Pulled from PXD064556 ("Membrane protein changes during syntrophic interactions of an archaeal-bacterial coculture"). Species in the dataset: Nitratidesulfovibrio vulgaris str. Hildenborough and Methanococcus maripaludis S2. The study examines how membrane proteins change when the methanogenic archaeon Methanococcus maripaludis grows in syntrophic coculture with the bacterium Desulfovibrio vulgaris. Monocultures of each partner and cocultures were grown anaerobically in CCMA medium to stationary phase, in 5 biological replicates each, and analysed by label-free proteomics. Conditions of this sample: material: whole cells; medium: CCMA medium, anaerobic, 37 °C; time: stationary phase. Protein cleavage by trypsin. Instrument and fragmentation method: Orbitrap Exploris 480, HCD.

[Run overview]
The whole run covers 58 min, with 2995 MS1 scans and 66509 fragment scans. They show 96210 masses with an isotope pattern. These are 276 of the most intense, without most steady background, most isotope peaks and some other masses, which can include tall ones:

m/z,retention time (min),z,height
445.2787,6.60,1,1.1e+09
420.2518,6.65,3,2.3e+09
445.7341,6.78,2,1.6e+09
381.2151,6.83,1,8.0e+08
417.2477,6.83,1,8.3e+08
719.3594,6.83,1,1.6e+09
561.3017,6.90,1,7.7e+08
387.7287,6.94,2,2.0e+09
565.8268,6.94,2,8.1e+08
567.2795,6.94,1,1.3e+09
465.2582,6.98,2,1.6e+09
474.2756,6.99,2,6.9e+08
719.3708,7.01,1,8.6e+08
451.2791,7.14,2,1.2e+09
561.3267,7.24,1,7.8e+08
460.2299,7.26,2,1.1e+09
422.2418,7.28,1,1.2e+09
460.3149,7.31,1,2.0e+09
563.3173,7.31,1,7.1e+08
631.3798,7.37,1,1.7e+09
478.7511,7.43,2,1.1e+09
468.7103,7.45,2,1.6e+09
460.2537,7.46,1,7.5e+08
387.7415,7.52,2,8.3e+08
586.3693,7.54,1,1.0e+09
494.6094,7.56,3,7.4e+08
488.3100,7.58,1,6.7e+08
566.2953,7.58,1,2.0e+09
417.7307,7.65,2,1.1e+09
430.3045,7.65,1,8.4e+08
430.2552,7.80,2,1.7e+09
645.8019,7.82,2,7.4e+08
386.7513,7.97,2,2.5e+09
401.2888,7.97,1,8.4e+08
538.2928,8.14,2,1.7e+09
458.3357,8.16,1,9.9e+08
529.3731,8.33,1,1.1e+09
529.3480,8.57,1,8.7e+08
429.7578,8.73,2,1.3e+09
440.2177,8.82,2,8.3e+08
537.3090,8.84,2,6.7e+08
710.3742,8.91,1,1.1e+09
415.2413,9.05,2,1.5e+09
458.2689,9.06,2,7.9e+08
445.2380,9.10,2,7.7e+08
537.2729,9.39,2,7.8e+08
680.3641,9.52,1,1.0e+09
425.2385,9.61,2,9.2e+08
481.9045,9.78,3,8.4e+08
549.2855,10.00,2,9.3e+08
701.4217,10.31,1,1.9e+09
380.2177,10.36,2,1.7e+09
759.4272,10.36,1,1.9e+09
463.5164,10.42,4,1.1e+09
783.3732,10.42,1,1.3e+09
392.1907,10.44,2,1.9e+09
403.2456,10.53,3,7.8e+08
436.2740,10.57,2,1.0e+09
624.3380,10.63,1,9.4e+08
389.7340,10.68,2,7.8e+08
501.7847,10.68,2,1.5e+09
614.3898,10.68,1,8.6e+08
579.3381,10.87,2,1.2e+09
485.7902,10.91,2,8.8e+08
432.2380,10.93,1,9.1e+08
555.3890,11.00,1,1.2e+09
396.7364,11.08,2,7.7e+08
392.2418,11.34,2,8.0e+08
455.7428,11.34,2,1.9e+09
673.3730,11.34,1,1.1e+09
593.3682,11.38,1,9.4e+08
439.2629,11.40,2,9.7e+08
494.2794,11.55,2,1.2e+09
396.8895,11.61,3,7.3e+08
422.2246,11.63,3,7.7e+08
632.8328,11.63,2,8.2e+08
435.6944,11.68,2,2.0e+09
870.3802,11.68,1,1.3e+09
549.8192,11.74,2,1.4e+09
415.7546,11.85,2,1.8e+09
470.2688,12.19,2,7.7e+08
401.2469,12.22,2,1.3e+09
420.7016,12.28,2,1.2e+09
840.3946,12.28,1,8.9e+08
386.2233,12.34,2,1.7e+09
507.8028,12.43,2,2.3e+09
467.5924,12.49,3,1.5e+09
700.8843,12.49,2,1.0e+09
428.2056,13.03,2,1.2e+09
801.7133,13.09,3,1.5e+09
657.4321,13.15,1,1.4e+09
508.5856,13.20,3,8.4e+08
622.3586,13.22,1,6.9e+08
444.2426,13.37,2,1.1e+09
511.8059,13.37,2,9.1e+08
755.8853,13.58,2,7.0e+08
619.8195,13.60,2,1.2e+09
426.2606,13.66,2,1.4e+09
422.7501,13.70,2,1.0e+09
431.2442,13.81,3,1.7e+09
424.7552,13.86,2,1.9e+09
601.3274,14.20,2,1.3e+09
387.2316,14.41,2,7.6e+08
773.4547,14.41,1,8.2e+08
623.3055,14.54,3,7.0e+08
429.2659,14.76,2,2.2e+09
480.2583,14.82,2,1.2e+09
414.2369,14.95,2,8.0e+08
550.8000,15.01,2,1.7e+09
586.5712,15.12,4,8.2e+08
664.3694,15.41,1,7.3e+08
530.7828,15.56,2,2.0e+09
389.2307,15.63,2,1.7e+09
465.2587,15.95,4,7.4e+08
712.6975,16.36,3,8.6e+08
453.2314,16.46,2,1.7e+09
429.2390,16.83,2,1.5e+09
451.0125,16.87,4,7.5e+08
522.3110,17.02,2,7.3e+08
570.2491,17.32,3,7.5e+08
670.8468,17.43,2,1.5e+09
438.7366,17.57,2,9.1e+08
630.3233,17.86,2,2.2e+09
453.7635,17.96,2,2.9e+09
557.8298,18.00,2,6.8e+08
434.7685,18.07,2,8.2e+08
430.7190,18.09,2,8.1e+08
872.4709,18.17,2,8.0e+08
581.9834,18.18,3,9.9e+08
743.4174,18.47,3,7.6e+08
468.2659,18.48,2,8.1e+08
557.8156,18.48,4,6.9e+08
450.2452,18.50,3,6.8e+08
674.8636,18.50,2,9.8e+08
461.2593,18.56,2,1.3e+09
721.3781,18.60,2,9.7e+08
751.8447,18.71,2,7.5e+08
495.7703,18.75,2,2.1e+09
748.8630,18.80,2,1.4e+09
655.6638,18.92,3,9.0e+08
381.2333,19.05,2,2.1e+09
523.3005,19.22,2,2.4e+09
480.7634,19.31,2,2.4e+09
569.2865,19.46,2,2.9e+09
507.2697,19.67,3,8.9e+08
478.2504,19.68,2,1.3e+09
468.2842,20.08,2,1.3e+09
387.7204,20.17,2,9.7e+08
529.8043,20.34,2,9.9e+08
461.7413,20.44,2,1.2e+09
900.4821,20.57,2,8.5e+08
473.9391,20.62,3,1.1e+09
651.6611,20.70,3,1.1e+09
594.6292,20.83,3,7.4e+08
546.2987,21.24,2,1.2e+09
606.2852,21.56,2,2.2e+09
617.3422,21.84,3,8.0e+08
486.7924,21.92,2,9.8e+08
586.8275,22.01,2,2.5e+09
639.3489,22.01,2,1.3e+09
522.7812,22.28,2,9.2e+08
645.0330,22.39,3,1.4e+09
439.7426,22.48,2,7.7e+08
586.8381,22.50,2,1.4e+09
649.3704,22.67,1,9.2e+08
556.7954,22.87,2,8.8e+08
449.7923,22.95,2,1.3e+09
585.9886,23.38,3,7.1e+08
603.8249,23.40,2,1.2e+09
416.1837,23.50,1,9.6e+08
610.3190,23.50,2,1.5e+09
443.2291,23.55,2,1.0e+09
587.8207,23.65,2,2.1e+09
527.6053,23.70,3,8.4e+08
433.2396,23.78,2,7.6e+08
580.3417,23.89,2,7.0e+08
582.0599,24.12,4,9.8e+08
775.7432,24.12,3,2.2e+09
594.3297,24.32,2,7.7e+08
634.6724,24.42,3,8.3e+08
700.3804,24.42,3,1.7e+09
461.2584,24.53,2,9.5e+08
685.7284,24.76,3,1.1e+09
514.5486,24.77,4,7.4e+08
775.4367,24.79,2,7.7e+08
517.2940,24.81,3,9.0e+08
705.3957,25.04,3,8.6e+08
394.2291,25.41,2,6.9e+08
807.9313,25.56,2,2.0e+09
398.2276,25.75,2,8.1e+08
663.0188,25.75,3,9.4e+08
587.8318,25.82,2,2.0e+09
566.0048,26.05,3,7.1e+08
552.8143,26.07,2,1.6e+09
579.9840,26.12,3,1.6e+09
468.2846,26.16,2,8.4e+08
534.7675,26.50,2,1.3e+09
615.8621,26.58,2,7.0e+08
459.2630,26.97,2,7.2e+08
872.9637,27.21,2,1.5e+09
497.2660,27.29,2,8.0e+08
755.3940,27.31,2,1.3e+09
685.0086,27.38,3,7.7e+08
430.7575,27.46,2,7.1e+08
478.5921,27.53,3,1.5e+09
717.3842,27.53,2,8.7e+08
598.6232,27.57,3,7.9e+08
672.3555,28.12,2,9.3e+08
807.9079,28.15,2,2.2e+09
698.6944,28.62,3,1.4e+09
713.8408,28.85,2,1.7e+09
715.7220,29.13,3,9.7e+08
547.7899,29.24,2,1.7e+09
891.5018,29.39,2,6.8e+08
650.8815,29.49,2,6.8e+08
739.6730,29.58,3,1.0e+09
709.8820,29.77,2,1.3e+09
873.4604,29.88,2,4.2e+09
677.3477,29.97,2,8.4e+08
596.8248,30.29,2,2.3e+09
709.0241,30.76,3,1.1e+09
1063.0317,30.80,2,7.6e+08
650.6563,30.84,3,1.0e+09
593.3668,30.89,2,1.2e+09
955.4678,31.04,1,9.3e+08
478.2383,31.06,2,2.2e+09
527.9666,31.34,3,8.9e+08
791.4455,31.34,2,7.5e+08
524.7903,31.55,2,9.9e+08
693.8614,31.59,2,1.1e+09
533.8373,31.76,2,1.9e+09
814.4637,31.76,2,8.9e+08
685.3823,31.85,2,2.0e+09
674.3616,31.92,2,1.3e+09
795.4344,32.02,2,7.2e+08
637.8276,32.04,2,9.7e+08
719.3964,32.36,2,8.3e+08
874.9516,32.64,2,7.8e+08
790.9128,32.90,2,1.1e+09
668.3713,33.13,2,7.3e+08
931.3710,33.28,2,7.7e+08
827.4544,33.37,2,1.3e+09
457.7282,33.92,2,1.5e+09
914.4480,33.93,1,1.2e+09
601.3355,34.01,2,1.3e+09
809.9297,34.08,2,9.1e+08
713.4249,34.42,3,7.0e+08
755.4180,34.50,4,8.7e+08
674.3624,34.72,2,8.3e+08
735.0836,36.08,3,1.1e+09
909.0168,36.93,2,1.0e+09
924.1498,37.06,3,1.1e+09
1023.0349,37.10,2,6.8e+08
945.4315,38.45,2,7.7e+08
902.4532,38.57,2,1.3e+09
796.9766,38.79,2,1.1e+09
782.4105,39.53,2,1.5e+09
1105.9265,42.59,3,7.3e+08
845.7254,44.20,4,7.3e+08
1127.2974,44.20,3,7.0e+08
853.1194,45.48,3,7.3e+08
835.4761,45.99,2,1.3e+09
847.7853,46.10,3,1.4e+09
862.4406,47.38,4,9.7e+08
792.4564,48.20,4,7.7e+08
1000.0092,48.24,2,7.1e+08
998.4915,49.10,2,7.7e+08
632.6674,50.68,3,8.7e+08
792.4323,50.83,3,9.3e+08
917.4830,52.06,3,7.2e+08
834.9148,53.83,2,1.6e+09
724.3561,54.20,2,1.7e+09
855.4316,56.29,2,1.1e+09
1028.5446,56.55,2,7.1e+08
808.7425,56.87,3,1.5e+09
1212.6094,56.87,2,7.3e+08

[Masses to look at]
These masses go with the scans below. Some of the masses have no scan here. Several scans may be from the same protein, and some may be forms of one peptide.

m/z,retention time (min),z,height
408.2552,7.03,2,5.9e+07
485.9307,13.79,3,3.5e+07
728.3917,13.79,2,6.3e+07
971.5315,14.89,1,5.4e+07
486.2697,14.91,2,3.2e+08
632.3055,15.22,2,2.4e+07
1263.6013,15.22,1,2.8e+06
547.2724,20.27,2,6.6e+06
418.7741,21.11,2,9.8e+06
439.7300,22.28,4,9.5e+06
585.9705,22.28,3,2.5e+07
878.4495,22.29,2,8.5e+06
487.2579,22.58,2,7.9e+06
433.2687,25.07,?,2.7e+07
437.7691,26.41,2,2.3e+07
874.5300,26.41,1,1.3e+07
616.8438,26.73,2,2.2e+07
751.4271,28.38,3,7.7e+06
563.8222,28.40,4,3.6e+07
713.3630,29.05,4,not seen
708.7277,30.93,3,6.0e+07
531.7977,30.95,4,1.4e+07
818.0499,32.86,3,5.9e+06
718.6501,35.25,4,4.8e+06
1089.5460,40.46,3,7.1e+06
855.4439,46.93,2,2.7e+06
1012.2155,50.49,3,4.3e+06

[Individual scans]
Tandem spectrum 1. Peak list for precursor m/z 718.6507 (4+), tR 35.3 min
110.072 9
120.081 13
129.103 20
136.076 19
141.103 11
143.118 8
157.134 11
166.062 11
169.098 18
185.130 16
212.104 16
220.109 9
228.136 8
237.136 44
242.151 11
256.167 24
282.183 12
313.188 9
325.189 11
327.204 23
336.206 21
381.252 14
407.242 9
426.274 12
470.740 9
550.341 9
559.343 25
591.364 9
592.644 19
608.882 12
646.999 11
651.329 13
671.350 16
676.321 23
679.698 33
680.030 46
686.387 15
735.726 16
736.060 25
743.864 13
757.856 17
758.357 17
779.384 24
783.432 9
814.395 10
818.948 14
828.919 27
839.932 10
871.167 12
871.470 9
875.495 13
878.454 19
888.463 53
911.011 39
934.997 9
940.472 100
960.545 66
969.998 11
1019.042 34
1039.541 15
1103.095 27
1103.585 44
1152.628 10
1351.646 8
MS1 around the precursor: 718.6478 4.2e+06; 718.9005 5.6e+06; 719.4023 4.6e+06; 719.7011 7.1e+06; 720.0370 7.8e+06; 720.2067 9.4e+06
Potential peptides:
1) ALAAVAGLPAPALVVAAAQDHGVHPVEGNR (highly likely)
Peak assignments:
| m/z | ion |
|---|---|
| 110.07 | imm(H) |
| 157.13 | a2 |
| 185.13 | b2 |
| 228.14 | internal-VAG |
| 242.15 | internal-AAV |
| 256.17 | b3 |
| 282.18 | internal-LPA |
| 313.19 | internal-AAVA |
| 327.20 | b4 |
| 381.25 | internal-PALV |
| 426.27 | b5 |
| 671.35 | y6 |
| 679.70 | y20+++ |
| 680.03 | y20+++ isotope |
| 735.73 | y22+++ |
| 736.06 | y22+++ isotope |
| 743.86 | y14++ |
| 779.38 | y15++ |
| 828.92 | y16++ |
| 878.45 | y17++ |
| 935.00 | y18++ |
| 1019.04 | y20++ |
| 1103.10 | y22++ |

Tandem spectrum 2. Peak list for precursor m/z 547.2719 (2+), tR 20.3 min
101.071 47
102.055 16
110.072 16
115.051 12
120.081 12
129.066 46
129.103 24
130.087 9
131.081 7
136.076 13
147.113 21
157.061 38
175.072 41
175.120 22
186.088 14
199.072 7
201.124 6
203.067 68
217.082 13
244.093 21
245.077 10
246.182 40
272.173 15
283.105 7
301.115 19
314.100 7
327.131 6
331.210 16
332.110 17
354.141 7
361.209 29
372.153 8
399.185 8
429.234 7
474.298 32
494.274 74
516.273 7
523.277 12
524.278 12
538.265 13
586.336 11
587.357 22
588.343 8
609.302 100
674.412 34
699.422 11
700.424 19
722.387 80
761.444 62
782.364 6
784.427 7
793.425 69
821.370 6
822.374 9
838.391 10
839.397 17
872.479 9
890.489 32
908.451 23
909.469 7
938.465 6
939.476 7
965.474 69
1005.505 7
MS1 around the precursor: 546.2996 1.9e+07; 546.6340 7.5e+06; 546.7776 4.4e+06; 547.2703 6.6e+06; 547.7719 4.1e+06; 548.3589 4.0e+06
Potential peptides:
1) GAGDALDYGVR (almost certain)
Peak assignments:
| m/z | ion |
|---|---|
| 101.07 | a2 |
| 129.07 | b2 |
| 136.08 | imm(Y) |
| 175.12 | y1 |
| 186.09 | b3 |
| 244.09 | internal-AGD |
| 283.11 | b4-H2O |
| 301.12 | b4 |
| 331.21 | y3 |
| 354.14 | b5-H2O |
| 372.15 | b5 |
| 494.27 | y4 |
| 538.27 | precursor-H2O++ |
| 609.30 | y5 |
| 722.39 | y6 |
| 793.43 | y7 |
| 908.45 | y8 |
| 965.47 | y9 |
Looks chimeric with: SDESSIIDVK/2 at m/z 546.78, with y1 147.11, b2 203.07, y2 246.18, b3 332.11, y3 361.21, y4 474.30, y6 674.41, y7 761.44, y8 890.49

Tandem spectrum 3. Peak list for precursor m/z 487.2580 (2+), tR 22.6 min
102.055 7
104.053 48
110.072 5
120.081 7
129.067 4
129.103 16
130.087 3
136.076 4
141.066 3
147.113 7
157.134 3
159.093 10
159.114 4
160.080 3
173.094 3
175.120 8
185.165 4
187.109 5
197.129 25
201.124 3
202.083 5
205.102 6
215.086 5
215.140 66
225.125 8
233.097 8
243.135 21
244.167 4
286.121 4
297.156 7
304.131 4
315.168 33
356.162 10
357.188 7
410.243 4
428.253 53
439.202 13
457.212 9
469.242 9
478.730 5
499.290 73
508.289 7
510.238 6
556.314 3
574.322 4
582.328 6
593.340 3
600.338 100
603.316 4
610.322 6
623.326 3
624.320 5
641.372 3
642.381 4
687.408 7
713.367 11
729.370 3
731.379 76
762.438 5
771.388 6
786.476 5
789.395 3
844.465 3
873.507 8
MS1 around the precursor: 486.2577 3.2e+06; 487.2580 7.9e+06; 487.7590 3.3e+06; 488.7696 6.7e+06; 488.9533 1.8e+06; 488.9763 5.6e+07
Potential peptides: unassigned

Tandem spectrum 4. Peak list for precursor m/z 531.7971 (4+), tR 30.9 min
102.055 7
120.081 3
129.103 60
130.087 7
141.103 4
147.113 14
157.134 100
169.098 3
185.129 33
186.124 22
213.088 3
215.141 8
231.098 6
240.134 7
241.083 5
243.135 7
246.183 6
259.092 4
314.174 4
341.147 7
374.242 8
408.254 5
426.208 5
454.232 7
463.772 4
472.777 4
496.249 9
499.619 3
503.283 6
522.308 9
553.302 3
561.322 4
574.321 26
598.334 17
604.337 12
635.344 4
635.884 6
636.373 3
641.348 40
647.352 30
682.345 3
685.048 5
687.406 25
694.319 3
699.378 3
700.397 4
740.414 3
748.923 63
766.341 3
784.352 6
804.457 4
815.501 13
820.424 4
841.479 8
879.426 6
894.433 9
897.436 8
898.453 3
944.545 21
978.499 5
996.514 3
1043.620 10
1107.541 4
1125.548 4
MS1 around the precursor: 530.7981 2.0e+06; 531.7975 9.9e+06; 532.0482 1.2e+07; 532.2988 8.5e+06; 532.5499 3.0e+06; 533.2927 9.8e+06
Potential peptides:
1) ALEEGKPENIVEKIAEGAVK (almost certain)
Peak assignments:
| m/z | ion |
|---|---|
| 102.06 | imm(E) |
| 129.10 | y1-H2O |
| 130.09 | y1-NH3 |
| 147.11 | y1 |
| 157.13 | a2 |
| 185.13 | b2 |
| 186.12 | internal-GK |
| 215.14 | internal-LE-CO |
| 231.10 | internal-EE-CO |
| 241.08 | internal-EE-H2O |
| 243.14 | internal-LE |
| 246.18 | y2 |
| 259.09 | internal-EE |
| 314.17 | b3 |
| 341.15 | internal-PEN |
| 374.24 | y4 |
| 408.25 | y8++ |
| 454.23 | internal-PENI |
| 463.77 | y9-H2O++ |
| 472.78 | y9++ |
| 499.62 | y14+++ |
| 503.28 | y5 |
| 522.31 | y10++ |
| 553.30 | internal-PENIV |
| 561.32 | y16+++ |
| 574.32 | y6 |
| 604.34 | y17+++ |
| 647.35 | y18+++ |
| 682.35 | internal-PENIVE |
| 685.05 | y19+++ |
| 687.41 | y7 |
| 700.40 | y13++ |
| 740.41 | y14-NH3++ |
| 748.92 | y14++ |
| 804.46 | y15-NH3++ |
| 815.50 | y8 |
| 841.48 | y16++ |
| 944.55 | y9 |
| 1043.62 | y10 |

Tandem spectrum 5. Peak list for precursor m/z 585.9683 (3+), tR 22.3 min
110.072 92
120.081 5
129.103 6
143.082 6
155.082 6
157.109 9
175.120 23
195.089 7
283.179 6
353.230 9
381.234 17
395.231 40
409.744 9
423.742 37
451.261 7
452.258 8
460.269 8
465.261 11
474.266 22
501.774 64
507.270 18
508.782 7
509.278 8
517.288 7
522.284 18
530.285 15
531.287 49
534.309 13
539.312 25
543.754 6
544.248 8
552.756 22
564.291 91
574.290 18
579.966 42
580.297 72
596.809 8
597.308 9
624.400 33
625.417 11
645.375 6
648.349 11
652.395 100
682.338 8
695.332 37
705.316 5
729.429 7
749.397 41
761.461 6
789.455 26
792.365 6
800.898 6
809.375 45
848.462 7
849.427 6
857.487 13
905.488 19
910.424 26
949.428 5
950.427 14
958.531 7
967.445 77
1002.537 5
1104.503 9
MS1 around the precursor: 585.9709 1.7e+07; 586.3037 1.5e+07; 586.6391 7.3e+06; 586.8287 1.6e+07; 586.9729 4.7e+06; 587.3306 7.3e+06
Potential peptides:
1) RPVWLHGTNMGGGFAR (almost certain)
Peak assignments:
| m/z | ion |
|---|---|
| 110.07 | imm(H) |
| 120.08 | imm(F) |
| 157.11 | y1-H2O |
| 175.12 | y1 |
| 195.09 | internal-HG |
| 353.23 | b3 |
| 395.23 | b6++ |
| 423.74 | b7++ |
| 465.26 | b8-H2O++ |
| 474.27 | b8++ |
| 507.27 | y5 |
| 522.28 | b4-NH3 |
| 531.29 | b9++ |
| 539.31 | b4 |
| 543.75 | y11-H2O++ |
| 544.25 | y11-NH3++ |
| 552.76 | y11++ |
| 564.29 | y6 |
| 579.97 | precursor-H2O+++ |
| 580.30 | precursor-NH3+++ |
| 596.81 | b10++ |
| 597.31 | b10++ isotope |
| 624.40 | a5 |
| 652.40 | b5 |
| 682.34 | b13++ |
| 695.33 | y7 |
| 761.46 | a6 |
| 789.46 | b6 |
| 809.38 | y8 |
| 910.42 | y9 |
| 949.43 | y10-H2O |
| 950.43 | y10-NH3 |
| 967.45 | y10 |
| 1104.50 | y11 |
Looks chimeric with: LGPGVTNPYVR/2 at m/z 586.83, with y4 534.31, y5 648.35, y6 749.40, y7 848.46, y8 905.49, y9 1002.54

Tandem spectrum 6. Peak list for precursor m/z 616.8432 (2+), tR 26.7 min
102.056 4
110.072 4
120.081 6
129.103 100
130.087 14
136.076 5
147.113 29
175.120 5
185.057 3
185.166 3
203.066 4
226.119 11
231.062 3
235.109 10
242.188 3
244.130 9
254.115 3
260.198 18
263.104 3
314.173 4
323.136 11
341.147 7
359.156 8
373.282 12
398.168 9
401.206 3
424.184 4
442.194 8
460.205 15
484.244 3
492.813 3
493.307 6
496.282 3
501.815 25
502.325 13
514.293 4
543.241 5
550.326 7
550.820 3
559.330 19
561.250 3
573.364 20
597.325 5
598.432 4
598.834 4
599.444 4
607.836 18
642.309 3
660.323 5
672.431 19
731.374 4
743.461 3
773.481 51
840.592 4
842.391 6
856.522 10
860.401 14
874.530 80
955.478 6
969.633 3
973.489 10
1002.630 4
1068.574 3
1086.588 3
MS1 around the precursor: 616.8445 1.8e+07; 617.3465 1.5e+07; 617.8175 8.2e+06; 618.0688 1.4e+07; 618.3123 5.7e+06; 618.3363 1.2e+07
Potential peptides:
1) DDKTTVAELLK (almost certain)
Peak assignments:
| m/z | ion |
|---|---|
| 102.06 | imm(E) |
| 129.10 | y1-H2O |
| 130.09 | y1-NH3 |
| 147.11 | y1 |
| 203.07 | a2 |
| 231.06 | b2 |
| 242.19 | y2-H2O |
| 244.13 | internal-DK |
| 260.20 | y2 |
| 314.17 | internal-AEL |
| 341.15 | b3-H2O |
| 359.16 | b3 |
| 373.28 | y3 |
| 401.21 | internal-TVAE |
| 442.19 | b4-H2O |
| 460.21 | b4 |
| 492.81 | y9-H2O++ |
| 493.31 | y9-NH3++ |
| 501.82 | y9++ |
| 502.33 | y4 |
| 543.24 | b5-H2O |
| 550.33 | y10-H2O++ |
| 550.82 | y10-NH3++ |
| 559.33 | y10++ |
| 561.25 | b5 |
| 573.36 | y5 |
| 607.84 | precursor-H2O++ |
| 642.31 | b6-H2O |
| 660.32 | b6 |
| 672.43 | y6 |
| 773.48 | y7 |
| 842.39 | b8-H2O |
| 856.52 | y8-H2O |
| 860.40 | b8 |
| 874.53 | y8 |
| 955.48 | b9-H2O |
| 973.49 | b9 |
| 1002.63 | y9 |

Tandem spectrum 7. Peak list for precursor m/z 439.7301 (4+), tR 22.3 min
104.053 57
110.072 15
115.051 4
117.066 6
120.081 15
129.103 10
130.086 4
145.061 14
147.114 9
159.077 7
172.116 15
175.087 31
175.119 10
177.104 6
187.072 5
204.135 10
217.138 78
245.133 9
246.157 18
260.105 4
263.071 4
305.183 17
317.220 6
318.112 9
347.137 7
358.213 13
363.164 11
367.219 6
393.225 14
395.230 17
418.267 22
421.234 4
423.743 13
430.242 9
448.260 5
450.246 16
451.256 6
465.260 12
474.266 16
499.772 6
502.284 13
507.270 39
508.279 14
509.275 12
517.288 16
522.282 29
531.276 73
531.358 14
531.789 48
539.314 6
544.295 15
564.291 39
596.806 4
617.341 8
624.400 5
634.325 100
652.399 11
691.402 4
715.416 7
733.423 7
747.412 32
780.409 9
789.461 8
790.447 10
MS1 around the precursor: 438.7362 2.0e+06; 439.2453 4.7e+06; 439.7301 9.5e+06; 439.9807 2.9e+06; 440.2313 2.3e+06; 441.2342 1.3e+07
The same neutral mass as scan 5, at another charge and at about the same time. The peaks in common include that scan's b6, b6++, b7++, b8++, b10++, y1, y5 and y6.
Potential peptides:
1) RPVWLHGTNMGGGFAR (almost certain)
Peak assignments:
| m/z | ion |
|---|---|
| 104.05 | imm(M) |
| 110.07 | imm(H) |
| 120.08 | imm(F) |
| 175.12 | y1 |
| 246.16 | y2 |
| 347.14 | internal-TNM |
| 393.23 | y3 |
| 395.23 | b6++ |
| 423.74 | b7++ |
| 450.25 | y4 |
| 465.26 | b8-H2O++ |
| 474.27 | b8++ |
| 507.27 | y5 |
| 522.28 | b4-NH3 |
| 539.31 | b4 |
| 564.29 | y6 |
| 596.81 | b10++ |
| 624.40 | a5 |
| 652.40 | b5 |
| 789.46 | b6 |

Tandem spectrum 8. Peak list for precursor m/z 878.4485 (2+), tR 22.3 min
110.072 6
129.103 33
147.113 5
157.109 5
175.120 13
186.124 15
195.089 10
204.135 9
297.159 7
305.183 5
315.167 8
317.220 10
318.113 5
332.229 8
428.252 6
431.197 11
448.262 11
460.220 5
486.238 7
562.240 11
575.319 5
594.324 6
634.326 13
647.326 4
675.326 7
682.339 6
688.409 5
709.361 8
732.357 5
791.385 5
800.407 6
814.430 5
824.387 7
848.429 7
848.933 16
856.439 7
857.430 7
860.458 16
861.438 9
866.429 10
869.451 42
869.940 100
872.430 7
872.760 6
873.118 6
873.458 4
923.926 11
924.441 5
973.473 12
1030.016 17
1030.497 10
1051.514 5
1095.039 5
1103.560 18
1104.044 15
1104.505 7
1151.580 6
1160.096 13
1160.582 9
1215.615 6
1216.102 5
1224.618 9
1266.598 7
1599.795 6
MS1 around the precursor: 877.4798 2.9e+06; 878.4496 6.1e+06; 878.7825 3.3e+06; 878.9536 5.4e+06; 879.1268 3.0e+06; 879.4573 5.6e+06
Same neutral mass as scan 5, at another charge and at about the same time. Shared peaks include that scan's b13++, y1 and y11.
Potential peptides:
1) RPVWLHGTNMGGGFAR (highly likely)
Peak assignments:
| m/z | ion |
|---|---|
| 110.07 | imm(H) |
| 157.11 | y1-H2O |
| 175.12 | y1 |
| 682.34 | b13++ |
| 791.39 | b15++ |
| 800.41 | y15++ |
| 869.45 | precursor-H2O++ |
| 869.94 | precursor-NH3++ |
| 1104.51 | y11 |
| 1599.80 | y15 |

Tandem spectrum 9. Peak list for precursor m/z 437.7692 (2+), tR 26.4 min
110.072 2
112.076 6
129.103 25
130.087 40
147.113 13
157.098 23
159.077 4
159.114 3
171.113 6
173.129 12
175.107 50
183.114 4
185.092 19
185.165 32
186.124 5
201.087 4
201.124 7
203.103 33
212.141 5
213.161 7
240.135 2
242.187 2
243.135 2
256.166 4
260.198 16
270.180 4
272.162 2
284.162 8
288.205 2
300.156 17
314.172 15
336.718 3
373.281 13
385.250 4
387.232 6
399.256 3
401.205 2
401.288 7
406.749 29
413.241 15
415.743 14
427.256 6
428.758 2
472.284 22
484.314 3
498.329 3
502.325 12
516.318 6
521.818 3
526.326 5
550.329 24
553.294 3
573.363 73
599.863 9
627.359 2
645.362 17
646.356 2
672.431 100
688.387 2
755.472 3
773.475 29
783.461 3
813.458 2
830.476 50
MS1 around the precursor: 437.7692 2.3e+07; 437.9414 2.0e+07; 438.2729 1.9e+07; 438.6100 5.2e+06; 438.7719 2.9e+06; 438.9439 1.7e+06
Relative to scan 6, the neutral mass is about 358.15 Da lighter. The peaks in common include that scan's y1, y2, y3, y4, y5, y6 and y7. Moved by the same mass: scan 6's b5 to 203.10 (b2 here).
Potential peptides:
1) TTVAELLK (almost certain)
Peak assignments:
| m/z | ion |
|---|---|
| 129.10 | y1-H2O |
| 130.09 | y1-NH3 |
| 147.11 | y1 |
| 171.11 | internal-VA |
| 173.13 | internal-TV-CO |
| 175.11 | a2 |
| 183.11 | internal-TV-H2O |
| 185.09 | b2-H2O |
| 201.09 | internal-AE |
| 201.12 | internal-TV |
| 203.10 | b2 |
| 242.19 | y2-H2O |
| 243.14 | internal-EL |
| 260.20 | y2 |
| 272.16 | internal-TVA |
| 284.16 | b3-H2O |
| 300.16 | internal-VAE |
| 314.17 | internal-AEL |
| 336.72 | y6++ |
| 373.28 | y3 |
| 401.21 | internal-TVAE |
| 413.24 | internal-VAEL |
| 427.26 | internal-AELL |
| 428.76 | precursor-H2O++ |
| 484.31 | y4-H2O |
| 502.33 | y4 |
| 573.36 | y5 |
| 672.43 | y6 |
| 755.47 | y7-H2O |
| 773.48 | y7 |
Looks chimeric with: LVGVIGKEDLLR/3 at m/z 437.94, with b2 213.16, b3 270.18, y2 288.21, y3 401.29, y4 516.32, y5 645.36, y7 830.48

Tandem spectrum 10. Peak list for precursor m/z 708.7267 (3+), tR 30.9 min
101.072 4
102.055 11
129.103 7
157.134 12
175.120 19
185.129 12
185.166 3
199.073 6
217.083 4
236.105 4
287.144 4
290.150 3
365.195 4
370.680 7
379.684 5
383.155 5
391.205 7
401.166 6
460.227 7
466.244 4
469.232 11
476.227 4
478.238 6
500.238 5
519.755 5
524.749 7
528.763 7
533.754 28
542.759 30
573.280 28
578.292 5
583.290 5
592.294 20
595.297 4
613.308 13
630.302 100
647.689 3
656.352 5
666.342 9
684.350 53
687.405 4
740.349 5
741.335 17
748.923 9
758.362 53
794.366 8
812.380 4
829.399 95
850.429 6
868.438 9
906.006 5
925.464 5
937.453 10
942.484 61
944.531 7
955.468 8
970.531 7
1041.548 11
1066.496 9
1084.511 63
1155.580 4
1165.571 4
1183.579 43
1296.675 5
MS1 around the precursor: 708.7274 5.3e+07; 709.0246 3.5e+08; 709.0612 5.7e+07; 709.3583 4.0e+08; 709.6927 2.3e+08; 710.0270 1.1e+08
Same neutral mass as scan 4, in a different charge state and at about the same time. The peaks in common include scan 4's b2, y7 and y14++.
Potential peptides:
1) ALEEGKPENIVEKIAEGAVK (highly likely)
Peak assignments:
| m/z | ion |
|---|---|
| 102.06 | imm(E) |
| 129.10 | y1-H2O |
| 157.13 | a2 |
| 185.13 | b2 |
| 476.23 | b9-NH3++ |
| 500.24 | b5 |
| 687.41 | y7 |
| 748.92 | y14++ |
| 906.01 | y17++ |
| 970.53 | y18++ |
Looks chimeric with: GGLHTFAPSSEVIAQGPWDR/3 at m/z 709.02, with y1 175.12, y2 290.15, b4 365.20, b5 466.24, y4 573.28, b6 613.31, y5 630.30, b7 684.35, y6 758.36, y7 829.40, b9 868.44, y8 942.48, b10 955.47, y9 1041.55, b11 1084.51, b12 1183.58

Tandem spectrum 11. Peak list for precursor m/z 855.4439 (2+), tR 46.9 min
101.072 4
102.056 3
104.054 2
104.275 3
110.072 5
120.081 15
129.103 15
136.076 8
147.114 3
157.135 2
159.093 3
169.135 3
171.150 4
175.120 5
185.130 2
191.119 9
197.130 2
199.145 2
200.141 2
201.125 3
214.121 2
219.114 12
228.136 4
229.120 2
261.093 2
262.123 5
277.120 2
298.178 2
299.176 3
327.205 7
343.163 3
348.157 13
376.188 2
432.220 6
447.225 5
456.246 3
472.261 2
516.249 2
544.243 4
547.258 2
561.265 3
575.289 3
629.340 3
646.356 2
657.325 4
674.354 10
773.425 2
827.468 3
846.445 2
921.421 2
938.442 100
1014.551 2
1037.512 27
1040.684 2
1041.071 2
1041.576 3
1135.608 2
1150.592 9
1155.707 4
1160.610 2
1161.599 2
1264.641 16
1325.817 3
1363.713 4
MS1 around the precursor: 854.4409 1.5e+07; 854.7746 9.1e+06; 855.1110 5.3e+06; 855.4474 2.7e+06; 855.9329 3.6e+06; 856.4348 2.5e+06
Potential peptides: unidentified

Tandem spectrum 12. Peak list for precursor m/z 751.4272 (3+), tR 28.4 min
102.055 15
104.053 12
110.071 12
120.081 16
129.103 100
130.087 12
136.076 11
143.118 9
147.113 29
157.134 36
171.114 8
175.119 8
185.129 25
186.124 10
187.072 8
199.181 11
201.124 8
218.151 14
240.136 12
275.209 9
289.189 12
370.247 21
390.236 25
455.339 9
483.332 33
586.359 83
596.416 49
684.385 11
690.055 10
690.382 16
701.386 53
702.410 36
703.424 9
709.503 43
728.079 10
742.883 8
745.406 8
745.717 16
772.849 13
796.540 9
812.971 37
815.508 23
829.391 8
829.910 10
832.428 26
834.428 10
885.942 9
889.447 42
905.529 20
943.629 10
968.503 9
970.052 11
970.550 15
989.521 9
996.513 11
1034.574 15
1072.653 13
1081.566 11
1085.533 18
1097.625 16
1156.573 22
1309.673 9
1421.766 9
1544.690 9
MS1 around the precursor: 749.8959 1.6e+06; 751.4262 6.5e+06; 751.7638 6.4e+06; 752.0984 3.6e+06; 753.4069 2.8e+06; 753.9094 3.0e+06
Compared with scan 4, this peptide measures about 128.10 Da heavier. Shared peaks include scan 4's b2 and y1. Moved by the same mass, divided by the ion's charge: that scan's y6 to 702.41 (y7 here), y7 to 815.51 (y8 here), y9 to 1072.65 (y10 here), y10++ to 586.36 (y11++ here), y14++ to 812.97 (y15++ here).
Potential peptides:
1) ALEEGKPENIVEKIAEGAVKK (almost certain)
Peak assignments:
| m/z | ion |
|---|---|
| 102.06 | imm(E) |
| 129.10 | y1-H2O |
| 130.09 | y1-NH3 |
| 147.11 | y1 |
| 157.13 | a2 |
| 185.13 | b2 |
| 275.21 | y2 |
| 586.36 | y11++ |
| 690.06 | y19+++ |
| 702.41 | y7 |
| 812.97 | y15++ |
| 815.51 | y8 |
| 905.53 | y17++ |
| 970.05 | y18++ |
| 970.55 | y18++ isotope |
| 1034.57 | y19++ |
| 1072.65 | y10 |
| 1081.57 | b10 |
| 1309.67 | b12 |

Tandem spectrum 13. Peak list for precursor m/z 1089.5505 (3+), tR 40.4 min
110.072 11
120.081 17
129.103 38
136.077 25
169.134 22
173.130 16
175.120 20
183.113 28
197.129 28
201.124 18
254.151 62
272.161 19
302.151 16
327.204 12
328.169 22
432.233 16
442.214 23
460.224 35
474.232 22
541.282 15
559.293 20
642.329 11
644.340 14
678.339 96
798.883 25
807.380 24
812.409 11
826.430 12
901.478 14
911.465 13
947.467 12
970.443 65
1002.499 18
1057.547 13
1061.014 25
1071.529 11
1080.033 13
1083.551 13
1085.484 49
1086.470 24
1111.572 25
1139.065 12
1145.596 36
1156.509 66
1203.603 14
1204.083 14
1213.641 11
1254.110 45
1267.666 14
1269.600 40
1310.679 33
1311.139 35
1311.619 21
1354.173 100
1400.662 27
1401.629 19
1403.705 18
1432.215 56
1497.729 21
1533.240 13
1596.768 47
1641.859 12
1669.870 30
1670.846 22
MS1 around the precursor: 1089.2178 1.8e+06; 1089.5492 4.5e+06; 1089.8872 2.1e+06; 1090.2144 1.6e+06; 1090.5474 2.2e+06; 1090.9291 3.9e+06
Potential peptides:
1) VTAMGVSITERPPSGSVPVMLADYEPGYWR via the M+1 peak (almost certain)
Peak assignments:
| m/z | ion |
|---|---|
| 136.08 | imm(Y) |
| 169.13 | internal-VP-CO |
| 173.13 | a2 |
| 175.12 | y1 |
| 183.11 | b2-H2O |
| 197.13 | internal-VP |
| 201.12 | b2 |
| 254.15 | b3-H2O |
| 272.16 | b3 |
| 328.17 | internal-PVM |
| 442.21 | b5-H2O |
| 460.22 | b5 |
| 541.28 | b6-H2O |
| 559.29 | b6 |
| 678.34 | y5 |
| 798.88 | y13++ |
| 807.38 | y6 |
| 826.43 | b17-H2O++ |
| 970.44 | y7 |
| 1061.01 | y19++ |
| 1085.48 | y8 |
| 1139.07 | y20++ |
| 1145.60 | b11 |
| 1156.51 | y9 |
| 1254.11 | y22++ |
| 1269.60 | y10 |
| 1354.17 | y24++ |
| 1403.71 | y25++ |
| 1432.22 | y26++ |
| 1497.73 | y27++ |
| 1533.24 | y28++ |
| 1596.77 | y13 |
| 1669.87 | b17 |

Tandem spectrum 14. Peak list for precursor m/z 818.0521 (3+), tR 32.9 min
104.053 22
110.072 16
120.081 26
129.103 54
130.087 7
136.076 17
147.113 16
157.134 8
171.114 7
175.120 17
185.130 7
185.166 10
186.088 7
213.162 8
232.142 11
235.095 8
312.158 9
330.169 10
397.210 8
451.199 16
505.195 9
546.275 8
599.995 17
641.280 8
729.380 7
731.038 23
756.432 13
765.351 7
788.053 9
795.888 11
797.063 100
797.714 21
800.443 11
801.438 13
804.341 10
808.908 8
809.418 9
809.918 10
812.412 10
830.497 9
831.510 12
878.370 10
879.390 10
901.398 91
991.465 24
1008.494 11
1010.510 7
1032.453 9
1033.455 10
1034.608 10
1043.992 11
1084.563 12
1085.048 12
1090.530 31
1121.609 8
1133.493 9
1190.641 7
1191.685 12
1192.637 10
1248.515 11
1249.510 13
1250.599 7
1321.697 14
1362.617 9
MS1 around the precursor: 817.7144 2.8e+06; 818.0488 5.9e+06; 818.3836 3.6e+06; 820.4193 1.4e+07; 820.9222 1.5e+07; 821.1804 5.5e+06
Potential peptides: unassigned

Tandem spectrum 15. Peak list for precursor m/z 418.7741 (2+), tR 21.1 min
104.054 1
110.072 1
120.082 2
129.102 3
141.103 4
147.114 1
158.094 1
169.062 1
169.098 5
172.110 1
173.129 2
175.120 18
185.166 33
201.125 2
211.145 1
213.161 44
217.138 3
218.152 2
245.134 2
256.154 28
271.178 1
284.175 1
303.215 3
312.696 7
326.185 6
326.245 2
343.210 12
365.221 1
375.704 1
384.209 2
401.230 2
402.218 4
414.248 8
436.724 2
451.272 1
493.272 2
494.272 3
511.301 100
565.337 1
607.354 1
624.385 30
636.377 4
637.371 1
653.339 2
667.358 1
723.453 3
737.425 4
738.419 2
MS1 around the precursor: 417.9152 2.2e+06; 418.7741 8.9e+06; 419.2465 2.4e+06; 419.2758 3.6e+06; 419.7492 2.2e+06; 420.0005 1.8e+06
Potential peptides:
1) LVLPAPAR (almost certain)
Peak assignments:
| m/z | ion |
|---|---|
| 141.10 | internal-PA-CO |
| 158.09 | y1-NH3 |
| 169.10 | internal-PA |
| 175.12 | y1 |
| 185.17 | a2 |
| 211.15 | internal-LP |
| 213.16 | b2 |
| 256.15 | y5++ |
| 312.70 | y6++ |
| 326.19 | y3-NH3 |
| 326.25 | b3 |
| 343.21 | y3 |
| 414.25 | y4 |
| 494.27 | y5-NH3 |
| 511.30 | y5 |
| 607.35 | y6-NH3 |
| 624.39 | y6 |
| 723.45 | y7 |

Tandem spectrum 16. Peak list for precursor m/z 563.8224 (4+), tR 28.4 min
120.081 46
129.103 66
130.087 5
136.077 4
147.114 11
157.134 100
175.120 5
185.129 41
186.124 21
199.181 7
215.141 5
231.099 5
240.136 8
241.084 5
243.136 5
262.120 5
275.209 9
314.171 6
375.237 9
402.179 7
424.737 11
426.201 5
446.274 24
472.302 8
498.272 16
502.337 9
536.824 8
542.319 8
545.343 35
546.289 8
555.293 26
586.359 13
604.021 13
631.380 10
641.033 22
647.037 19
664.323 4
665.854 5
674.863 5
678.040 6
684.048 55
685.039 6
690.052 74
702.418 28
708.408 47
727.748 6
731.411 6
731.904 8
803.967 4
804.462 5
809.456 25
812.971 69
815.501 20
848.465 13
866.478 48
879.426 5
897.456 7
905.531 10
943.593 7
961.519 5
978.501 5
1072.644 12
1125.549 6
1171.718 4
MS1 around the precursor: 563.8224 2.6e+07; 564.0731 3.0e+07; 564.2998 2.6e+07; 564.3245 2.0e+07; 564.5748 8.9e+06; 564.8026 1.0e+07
The same neutral mass as scan 12, at another charge and at about the same time. Shared peaks include that scan's y2, y7, y8, y10, y11++, y15++, y17++ and y19+++.
Potential peptides:
1) ALEEGKPENIVEKIAEGAVKK (almost certain)
Peak assignments:
| m/z | ion |
|---|---|
| 129.10 | y1-H2O |
| 130.09 | y1-NH3 |
| 147.11 | y1 |
| 157.13 | a2 |
| 185.13 | b2 |
| 186.12 | internal-GK |
| 215.14 | internal-LE-CO |
| 243.14 | internal-LE |
| 275.21 | y2 |
| 314.17 | b3 |
| 472.30 | y9++ |
| 502.34 | y5 |
| 536.82 | y10++ |
| 542.32 | y15+++ |
| 586.36 | y11++ |
| 604.02 | y17+++ |
| 631.38 | y6 |
| 647.04 | y18+++ |
| 690.05 | y19+++ |
| 702.42 | y7 |
| 727.75 | y20+++ |
| 803.97 | y15-H2O++ |
| 804.46 | y15-NH3++ |
| 812.97 | y15++ |
| 815.50 | y8 |
| 905.53 | y17++ |
| 943.59 | y9 |
| 1072.64 | y10 |
| 1171.72 | y11 |
Looks chimeric with: GGFGTYVASIR/2 at m/z 564.30, with y1 175.12, b3 262.12, y3 375.24, y4 446.27, y5 545.34, y6 708.41, y7 809.46, y8 866.48

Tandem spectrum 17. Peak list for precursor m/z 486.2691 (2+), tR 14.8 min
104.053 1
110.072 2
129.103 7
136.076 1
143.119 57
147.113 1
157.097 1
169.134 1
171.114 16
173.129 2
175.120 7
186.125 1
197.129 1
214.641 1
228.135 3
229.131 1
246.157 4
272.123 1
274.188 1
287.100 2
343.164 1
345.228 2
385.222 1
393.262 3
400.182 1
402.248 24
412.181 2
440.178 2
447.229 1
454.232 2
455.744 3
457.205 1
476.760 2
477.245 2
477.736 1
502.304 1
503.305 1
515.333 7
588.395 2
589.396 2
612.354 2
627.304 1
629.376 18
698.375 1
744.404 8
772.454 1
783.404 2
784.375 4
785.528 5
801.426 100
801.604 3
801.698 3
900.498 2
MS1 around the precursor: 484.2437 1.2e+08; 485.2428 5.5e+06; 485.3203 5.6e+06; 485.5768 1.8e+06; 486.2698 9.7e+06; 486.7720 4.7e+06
Potential peptides:
1) AVGDNLGVAR (almost certain)
Peak assignments:
| m/z | ion |
|---|---|
| 129.10 | internal-VG-CO |
| 143.12 | a2 |
| 157.10 | internal-VG |
| 171.11 | b2 |
| 175.12 | y1 |
| 228.14 | b3 |
| 229.13 | y2-NH3 |
| 246.16 | y2 |
| 272.12 | internal-VGD |
| 287.10 | internal-GDN |
| 343.16 | b4 |
| 345.23 | y3 |
| 385.22 | y4-NH3 |
| 400.18 | internal-GDNL |
| 402.25 | y4 |
| 440.18 | b5-NH3 |
| 457.21 | b5 |
| 515.33 | y5 |
| 612.35 | y6-NH3 |
| 629.38 | y6 |
| 744.40 | y7 |
| 801.43 | y8 |
| 900.50 | y9 |

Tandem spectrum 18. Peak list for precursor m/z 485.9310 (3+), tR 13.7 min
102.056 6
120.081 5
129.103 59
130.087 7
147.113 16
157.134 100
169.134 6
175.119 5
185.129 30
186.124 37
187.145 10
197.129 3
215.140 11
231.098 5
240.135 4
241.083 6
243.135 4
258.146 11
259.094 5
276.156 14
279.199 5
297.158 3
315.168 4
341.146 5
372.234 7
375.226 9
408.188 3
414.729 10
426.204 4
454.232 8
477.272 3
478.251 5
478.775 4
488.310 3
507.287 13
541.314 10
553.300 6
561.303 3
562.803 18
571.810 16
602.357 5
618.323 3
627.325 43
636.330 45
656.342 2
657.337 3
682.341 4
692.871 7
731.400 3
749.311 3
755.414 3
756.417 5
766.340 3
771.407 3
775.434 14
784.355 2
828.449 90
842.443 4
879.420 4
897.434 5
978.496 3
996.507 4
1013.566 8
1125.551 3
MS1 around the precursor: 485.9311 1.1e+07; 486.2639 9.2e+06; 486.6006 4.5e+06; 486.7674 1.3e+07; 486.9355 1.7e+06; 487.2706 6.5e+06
Against scan 10, this peptide measures about 668.39 Da lighter. Shared peaks include that scan's b2. Moved by the same mass, divided by the ion's charge: scan 10's y14++ to 414.73 (y7++ here), y17++ to 571.81 (y10++ here), y18++ to 636.33 (y11++ here).
Potential peptides:
1) ALEEGKPENIVEK (almost certain)
Peak assignments:
| m/z | ion |
|---|---|
| 102.06 | imm(E) |
| 129.10 | y1-H2O |
| 130.09 | y1-NH3 |
| 147.11 | y1 |
| 157.13 | a2 |
| 185.13 | b2 |
| 186.12 | internal-GK |
| 215.14 | internal-LE-CO |
| 231.10 | internal-EE-CO |
| 241.08 | internal-EE-H2O |
| 243.14 | internal-LE |
| 258.15 | y2-H2O |
| 259.09 | internal-EE |
| 276.16 | y2 |
| 297.16 | internal-EGK-H2O |
| 315.17 | internal-EGK |
| 341.15 | internal-PEN |
| 375.23 | y3 |
| 414.73 | y7++ |
| 454.23 | internal-PENI |
| 478.78 | y8++ |
| 488.31 | y4 |
| 507.29 | y9++ |
| 553.30 | internal-PENIV |
| 562.80 | y10-H2O++ |
| 571.81 | y10++ |
| 602.36 | y5 |
| 627.33 | y11-H2O++ |
| 636.33 | y11++ |
| 682.34 | internal-PENIVE |
| 692.87 | y12++ |
| 731.40 | y6 |
| 828.45 | y7 |
| 1013.57 | y9 |

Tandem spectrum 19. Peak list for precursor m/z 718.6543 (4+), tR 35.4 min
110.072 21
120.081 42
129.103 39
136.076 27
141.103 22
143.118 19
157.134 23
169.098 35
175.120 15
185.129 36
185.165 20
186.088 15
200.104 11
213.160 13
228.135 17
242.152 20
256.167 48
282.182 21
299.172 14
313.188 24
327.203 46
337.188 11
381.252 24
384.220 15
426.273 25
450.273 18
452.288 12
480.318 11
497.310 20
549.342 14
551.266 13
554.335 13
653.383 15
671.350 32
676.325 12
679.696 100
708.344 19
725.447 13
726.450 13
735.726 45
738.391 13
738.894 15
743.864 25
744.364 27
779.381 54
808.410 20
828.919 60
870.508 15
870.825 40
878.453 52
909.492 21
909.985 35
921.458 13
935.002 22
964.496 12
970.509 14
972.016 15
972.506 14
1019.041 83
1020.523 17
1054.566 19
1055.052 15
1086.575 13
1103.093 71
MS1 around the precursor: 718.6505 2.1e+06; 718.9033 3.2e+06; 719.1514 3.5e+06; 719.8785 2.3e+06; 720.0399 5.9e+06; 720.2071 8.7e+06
The same precursor as scan 1 and at about the same time. Recurring here: scan 1's y15++, y16++, y17++, y18++, y20++, y20+++, y22++ and y22+++.
Potential peptides:
1) ALAAVAGLPAPALVVAAAQDHGVHPVEGNR (highly likely)
Peak assignments:
| m/z | ion |
|---|---|
| 110.07 | imm(H) |
| 141.10 | internal-PA-CO |
| 157.13 | a2 |
| 169.10 | internal-PA |
| 175.12 | y1 |
| 185.13 | b2 |
| 185.17 | internal-LV-CO |
| 200.10 | internal-AQ |
| 213.16 | internal-LV |
| 228.14 | internal-VAG |
| 242.15 | internal-AAV |
| 256.17 | b3 |
| 282.18 | internal-LPA |
| 299.17 | internal-AVAG |
| 313.19 | internal-AAVA |
| 327.20 | b4 |
| 337.19 | internal-PAPA |
| 381.25 | internal-PALV |
| 426.27 | b5 |
| 450.27 | internal-PAPAL |
| 480.32 | internal-PALVV |
| 497.31 | b6 |
| 549.34 | internal-PAPALV |
| 554.34 | b7 |
| 671.35 | y6 |
| 679.70 | y20+++ |
| 708.34 | y13++ |
| 735.73 | y22+++ |
| 743.86 | y14++ |
| 744.36 | y14++ isotope |
| 779.38 | y15++ |
| 808.41 | y7 |
| 828.92 | y16++ |
| 878.45 | y17++ |
| 935.00 | y18++ |
| 964.50 | y9 |
| 970.51 | y19++ |
| 1019.04 | y20++ |
| 1054.57 | y21++ |
| 1103.09 | y22++ |

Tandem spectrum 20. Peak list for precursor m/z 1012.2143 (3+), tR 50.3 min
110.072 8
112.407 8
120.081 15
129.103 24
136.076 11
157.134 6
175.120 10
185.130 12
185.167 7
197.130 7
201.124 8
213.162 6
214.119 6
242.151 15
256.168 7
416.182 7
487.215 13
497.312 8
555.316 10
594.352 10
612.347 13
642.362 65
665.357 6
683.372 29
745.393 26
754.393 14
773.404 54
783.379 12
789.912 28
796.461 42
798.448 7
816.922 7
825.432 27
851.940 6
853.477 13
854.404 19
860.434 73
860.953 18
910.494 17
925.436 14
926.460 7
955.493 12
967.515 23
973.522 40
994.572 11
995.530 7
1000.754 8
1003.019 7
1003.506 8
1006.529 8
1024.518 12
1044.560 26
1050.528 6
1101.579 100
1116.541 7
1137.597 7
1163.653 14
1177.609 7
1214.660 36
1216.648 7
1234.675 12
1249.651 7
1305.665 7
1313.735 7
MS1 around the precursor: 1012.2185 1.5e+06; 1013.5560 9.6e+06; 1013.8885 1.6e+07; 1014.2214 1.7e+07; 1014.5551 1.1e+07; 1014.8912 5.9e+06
Potential peptides:
1) LAALQDAIGGGPVADTGAAAVLGALSMPEVAAR via the M+1 peak (almost certain)
Peak assignments:
| m/z | ion |
|---|---|
| 157.13 | a2 |
| 175.12 | y1 |
| 185.13 | b2 |
| 185.17 | internal-VL-CO |
| 197.13 | internal-PV |
| 201.12 | internal-LS |
| 213.16 | internal-VL |
| 214.12 | internal-AAA |
| 242.15 | internal-LQ |
| 256.17 | b3 |
| 497.31 | b5 |
| 612.35 | b6 |
| 642.36 | y6 |
| 683.37 | b7 |
| 773.40 | y7 |
| 796.46 | b8 |
| 853.48 | b9 |
| 860.43 | y8 |
| 973.52 | y9 |
| 1044.56 | y10 |
| 1101.58 | y11 |
| 1163.65 | b13 |
| 1214.66 | y12 |
| 1234.68 | b14 |
| 1313.74 | y13 |

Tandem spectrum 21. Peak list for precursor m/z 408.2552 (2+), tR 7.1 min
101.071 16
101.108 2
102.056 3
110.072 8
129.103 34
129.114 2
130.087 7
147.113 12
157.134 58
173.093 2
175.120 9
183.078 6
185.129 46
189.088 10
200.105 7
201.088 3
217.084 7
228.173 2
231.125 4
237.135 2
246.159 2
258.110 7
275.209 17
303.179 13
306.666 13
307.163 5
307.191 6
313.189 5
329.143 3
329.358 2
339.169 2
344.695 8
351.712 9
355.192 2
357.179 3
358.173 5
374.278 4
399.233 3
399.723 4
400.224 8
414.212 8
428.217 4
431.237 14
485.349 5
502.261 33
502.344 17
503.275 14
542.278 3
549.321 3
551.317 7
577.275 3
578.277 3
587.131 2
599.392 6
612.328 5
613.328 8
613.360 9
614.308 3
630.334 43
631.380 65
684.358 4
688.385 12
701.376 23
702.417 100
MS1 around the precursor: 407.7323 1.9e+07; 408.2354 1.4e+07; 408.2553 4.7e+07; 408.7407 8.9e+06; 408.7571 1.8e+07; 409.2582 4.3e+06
Compared with scan 12, the neutral mass is about 1436.76 Da lighter. Recurring here: scan 12's y1, y2 and y7.
Potential peptides:
1) IAEGAVKK (highly likely)
Peak assignments:
| m/z | ion |
|---|---|
| 101.11 | imm(K) |
| 102.06 | imm(E) |
| 129.10 | y1-H2O |
| 130.09 | y1-NH3 |
| 147.11 | y1 |
| 157.13 | a2 |
| 173.09 | internal-AE-CO |
| 183.08 | internal-AE-H2O |
| 185.13 | b2 |
| 201.09 | internal-AE |
| 228.17 | internal-VK |
| 258.11 | internal-AEG |
| 275.21 | y2 |
| 307.19 | y6-H2O++ |
| 351.71 | y7++ |
| 357.18 | internal-EGAV |
| 374.28 | y3 |
| 631.38 | y6 |
| 702.42 | y7 |

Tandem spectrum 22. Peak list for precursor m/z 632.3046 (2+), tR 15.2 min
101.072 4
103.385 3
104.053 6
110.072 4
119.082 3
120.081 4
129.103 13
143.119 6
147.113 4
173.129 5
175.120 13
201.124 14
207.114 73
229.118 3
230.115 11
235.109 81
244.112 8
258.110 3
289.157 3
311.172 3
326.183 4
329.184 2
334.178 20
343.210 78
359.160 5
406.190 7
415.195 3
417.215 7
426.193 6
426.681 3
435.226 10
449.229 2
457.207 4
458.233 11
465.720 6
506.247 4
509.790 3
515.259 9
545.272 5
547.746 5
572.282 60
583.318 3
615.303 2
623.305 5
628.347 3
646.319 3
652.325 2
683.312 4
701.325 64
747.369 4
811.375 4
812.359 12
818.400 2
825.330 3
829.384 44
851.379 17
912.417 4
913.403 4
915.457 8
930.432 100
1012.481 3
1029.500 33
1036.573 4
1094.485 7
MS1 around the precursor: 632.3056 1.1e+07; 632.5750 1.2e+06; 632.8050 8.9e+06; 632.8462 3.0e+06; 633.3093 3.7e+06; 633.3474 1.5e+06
Potential peptides:
1) SFVTQEGGDPAR (almost certain)
Peak assignments:
| m/z | ion |
|---|---|
| 101.07 | imm(Q) |
| 120.08 | imm(F) |
| 173.13 | internal-VT-CO |
| 175.12 | y1 |
| 201.12 | internal-VT |
| 207.11 | a2 |
| 230.12 | internal-TQ |
| 235.11 | b2 |
| 258.11 | internal-QE |
| 311.17 | internal-VTQ-H2O |
| 326.18 | y3-NH3 |
| 329.18 | internal-VTQ |
| 334.18 | b3 |
| 343.21 | y3 |
| 359.16 | internal-TQE |
| 406.19 | y8-H2O++ |
| 415.20 | y8++ |
| 417.22 | b4-H2O |
| 435.23 | b4 |
| 457.21 | y9-NH3++ |
| 458.23 | y4 |
| 465.72 | y9++ |
| 506.25 | y10-H2O++ |
| 515.26 | y5 |
| 545.27 | b5-H2O |
| 572.28 | y6 |
| 623.31 | precursor-H2O++ |
| 683.31 | y7-H2O |
| 701.33 | y7 |
| 811.38 | y8-H2O |
| 812.36 | y8-NH3 |
| 829.38 | y8 |
| 912.42 | y9-H2O |
| 913.40 | y9-NH3 |
| 930.43 | y9 |
| 1012.48 | y10-NH3 |
| 1029.50 | y10 |

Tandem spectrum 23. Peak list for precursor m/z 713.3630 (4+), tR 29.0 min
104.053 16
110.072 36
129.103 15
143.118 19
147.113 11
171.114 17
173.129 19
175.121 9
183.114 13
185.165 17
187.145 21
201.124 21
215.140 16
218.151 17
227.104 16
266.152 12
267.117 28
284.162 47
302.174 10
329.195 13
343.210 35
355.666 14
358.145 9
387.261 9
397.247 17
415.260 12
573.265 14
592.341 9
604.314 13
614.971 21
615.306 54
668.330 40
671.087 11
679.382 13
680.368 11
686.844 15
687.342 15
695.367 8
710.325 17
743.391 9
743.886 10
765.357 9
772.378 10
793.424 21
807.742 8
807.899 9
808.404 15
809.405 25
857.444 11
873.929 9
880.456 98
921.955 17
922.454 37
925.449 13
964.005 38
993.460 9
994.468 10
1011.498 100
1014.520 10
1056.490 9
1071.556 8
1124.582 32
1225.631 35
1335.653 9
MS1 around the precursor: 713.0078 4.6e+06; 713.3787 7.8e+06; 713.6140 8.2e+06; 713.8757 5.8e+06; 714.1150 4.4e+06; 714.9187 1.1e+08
Potential peptides:
1) AVMQHIEAGLSVAAHPAAAMALHDDPAR (highly likely)
Peak assignments:
| m/z | ion |
|---|---|
| 104.05 | imm(M) |
| 110.07 | imm(H) |
| 143.12 | a2 |
| 171.11 | b2 |
| 175.12 | y1 |
| 343.21 | y3 |
| 355.67 | y6++ |
| 573.27 | y5 |
| 668.33 | y13++ |
| 710.33 | y6 |
| 772.38 | y15++ |
| 807.74 | y24+++ |
| 807.90 | y16++ |
| 808.40 | y16++ isotope |
| 809.41 | b7 |
| 1014.52 | b21++ |
| 1335.65 | y13 |
Looks chimeric with: VTTLMSNSFNIAK/2 at m/z 713.38, with y1 147.11, b2 201.12, y2 218.15, b3 302.17, b4 415.26, y6 679.38, y7 793.42, y8 880.46, y9 1011.50, y10 1124.58, y11 1225.63

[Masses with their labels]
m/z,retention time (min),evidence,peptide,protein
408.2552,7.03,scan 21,IAEGAVKK,tsf
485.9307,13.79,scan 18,ALEEGKPENIVEK,tsf
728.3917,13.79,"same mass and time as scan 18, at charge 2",ALEEGKPENIVEK,tsf
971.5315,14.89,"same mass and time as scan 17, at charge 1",AVGDNLGVAR,tsf
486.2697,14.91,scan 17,AVGDNLGVAR,tsf
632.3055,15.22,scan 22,SFVTQEGGDPAR,Pyruvate formate lyase-activating protein (A0A0H3A7Y7)
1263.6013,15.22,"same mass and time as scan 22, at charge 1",SFVTQEGGDPAR,Pyruvate formate lyase-activating protein (A0A0H3A7Y7)
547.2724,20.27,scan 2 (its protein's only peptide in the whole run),GAGDALDYGVR,purN (rests on one peptide)
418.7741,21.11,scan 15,LVLPAPAR,Pyruvate formate lyase-activating protein (A0A0H3A7Y7)
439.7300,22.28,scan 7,RPVWLHGTNMGGGFAR,Pyruvate formate lyase-activating protein (A0A0H3A7Y7)
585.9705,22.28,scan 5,RPVWLHGTNMGGGFAR,Pyruvate formate lyase-activating protein (A0A0H3A7Y7)
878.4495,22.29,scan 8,RPVWLHGTNMGGGFAR,Pyruvate formate lyase-activating protein (A0A0H3A7Y7)
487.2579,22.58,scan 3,unknown,-
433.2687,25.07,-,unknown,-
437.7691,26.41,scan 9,TTVAELLK,tsf
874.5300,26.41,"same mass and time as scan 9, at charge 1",TTVAELLK,tsf
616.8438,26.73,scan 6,DDKTTVAELLK,tsf
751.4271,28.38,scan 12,ALEEGKPENIVEKIAEGAVKK,tsf
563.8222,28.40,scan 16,ALEEGKPENIVEKIAEGAVKK,tsf
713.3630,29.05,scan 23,AVMQHIEAGLSVAAHPAAAMALHDDPAR,Pyruvate formate lyase-activating protein (A0A0H3A7Y7)
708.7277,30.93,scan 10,ALEEGKPENIVEKIAEGAVK,tsf
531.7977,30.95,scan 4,ALEEGKPENIVEKIAEGAVK,tsf
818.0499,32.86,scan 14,unknown,-
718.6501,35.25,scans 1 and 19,ALAAVAGLPAPALVVAAAQDHGVHPVEGNR,Pyruvate formate lyase-activating protein (A0A0H3A7Y7)
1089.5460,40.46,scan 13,VTAMGVSITERPPSGSVPVMLADYEPGYWR via the M+1 peak,Pyruvate formate lyase-activating protein (A0A0H3A7Y7)
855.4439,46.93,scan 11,unknown,-
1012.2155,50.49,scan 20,LAALQDAIGGGPVADTGAAAVLGALSMPEVAAR via the M+1 peak,Pyruvate formate lyase-activating protein (A0A0H3A7Y7)

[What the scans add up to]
- Scans 1, 5, 7, 8, 13, 15, 19, 20, 22 and 23: 7 peptides of Pyruvate formate lyase-activating protein (Dvul_0572, A0A0H3A7Y7, Nitratidesulfovibrio vulgaris). These scans cover residues 42-49, 63-166, 175-186 and 199-231 of its 356 residues.
- Scans 4, 6, 9, 10, 12, 16, 17, 18 and 21: 7 peptides of Elongation factor Ts (tsf, Q72DQ6, Nitratidesulfovibrio vulgaris). These scans cover residues 211-231, 246-256 and 261-270 of its 287 residues.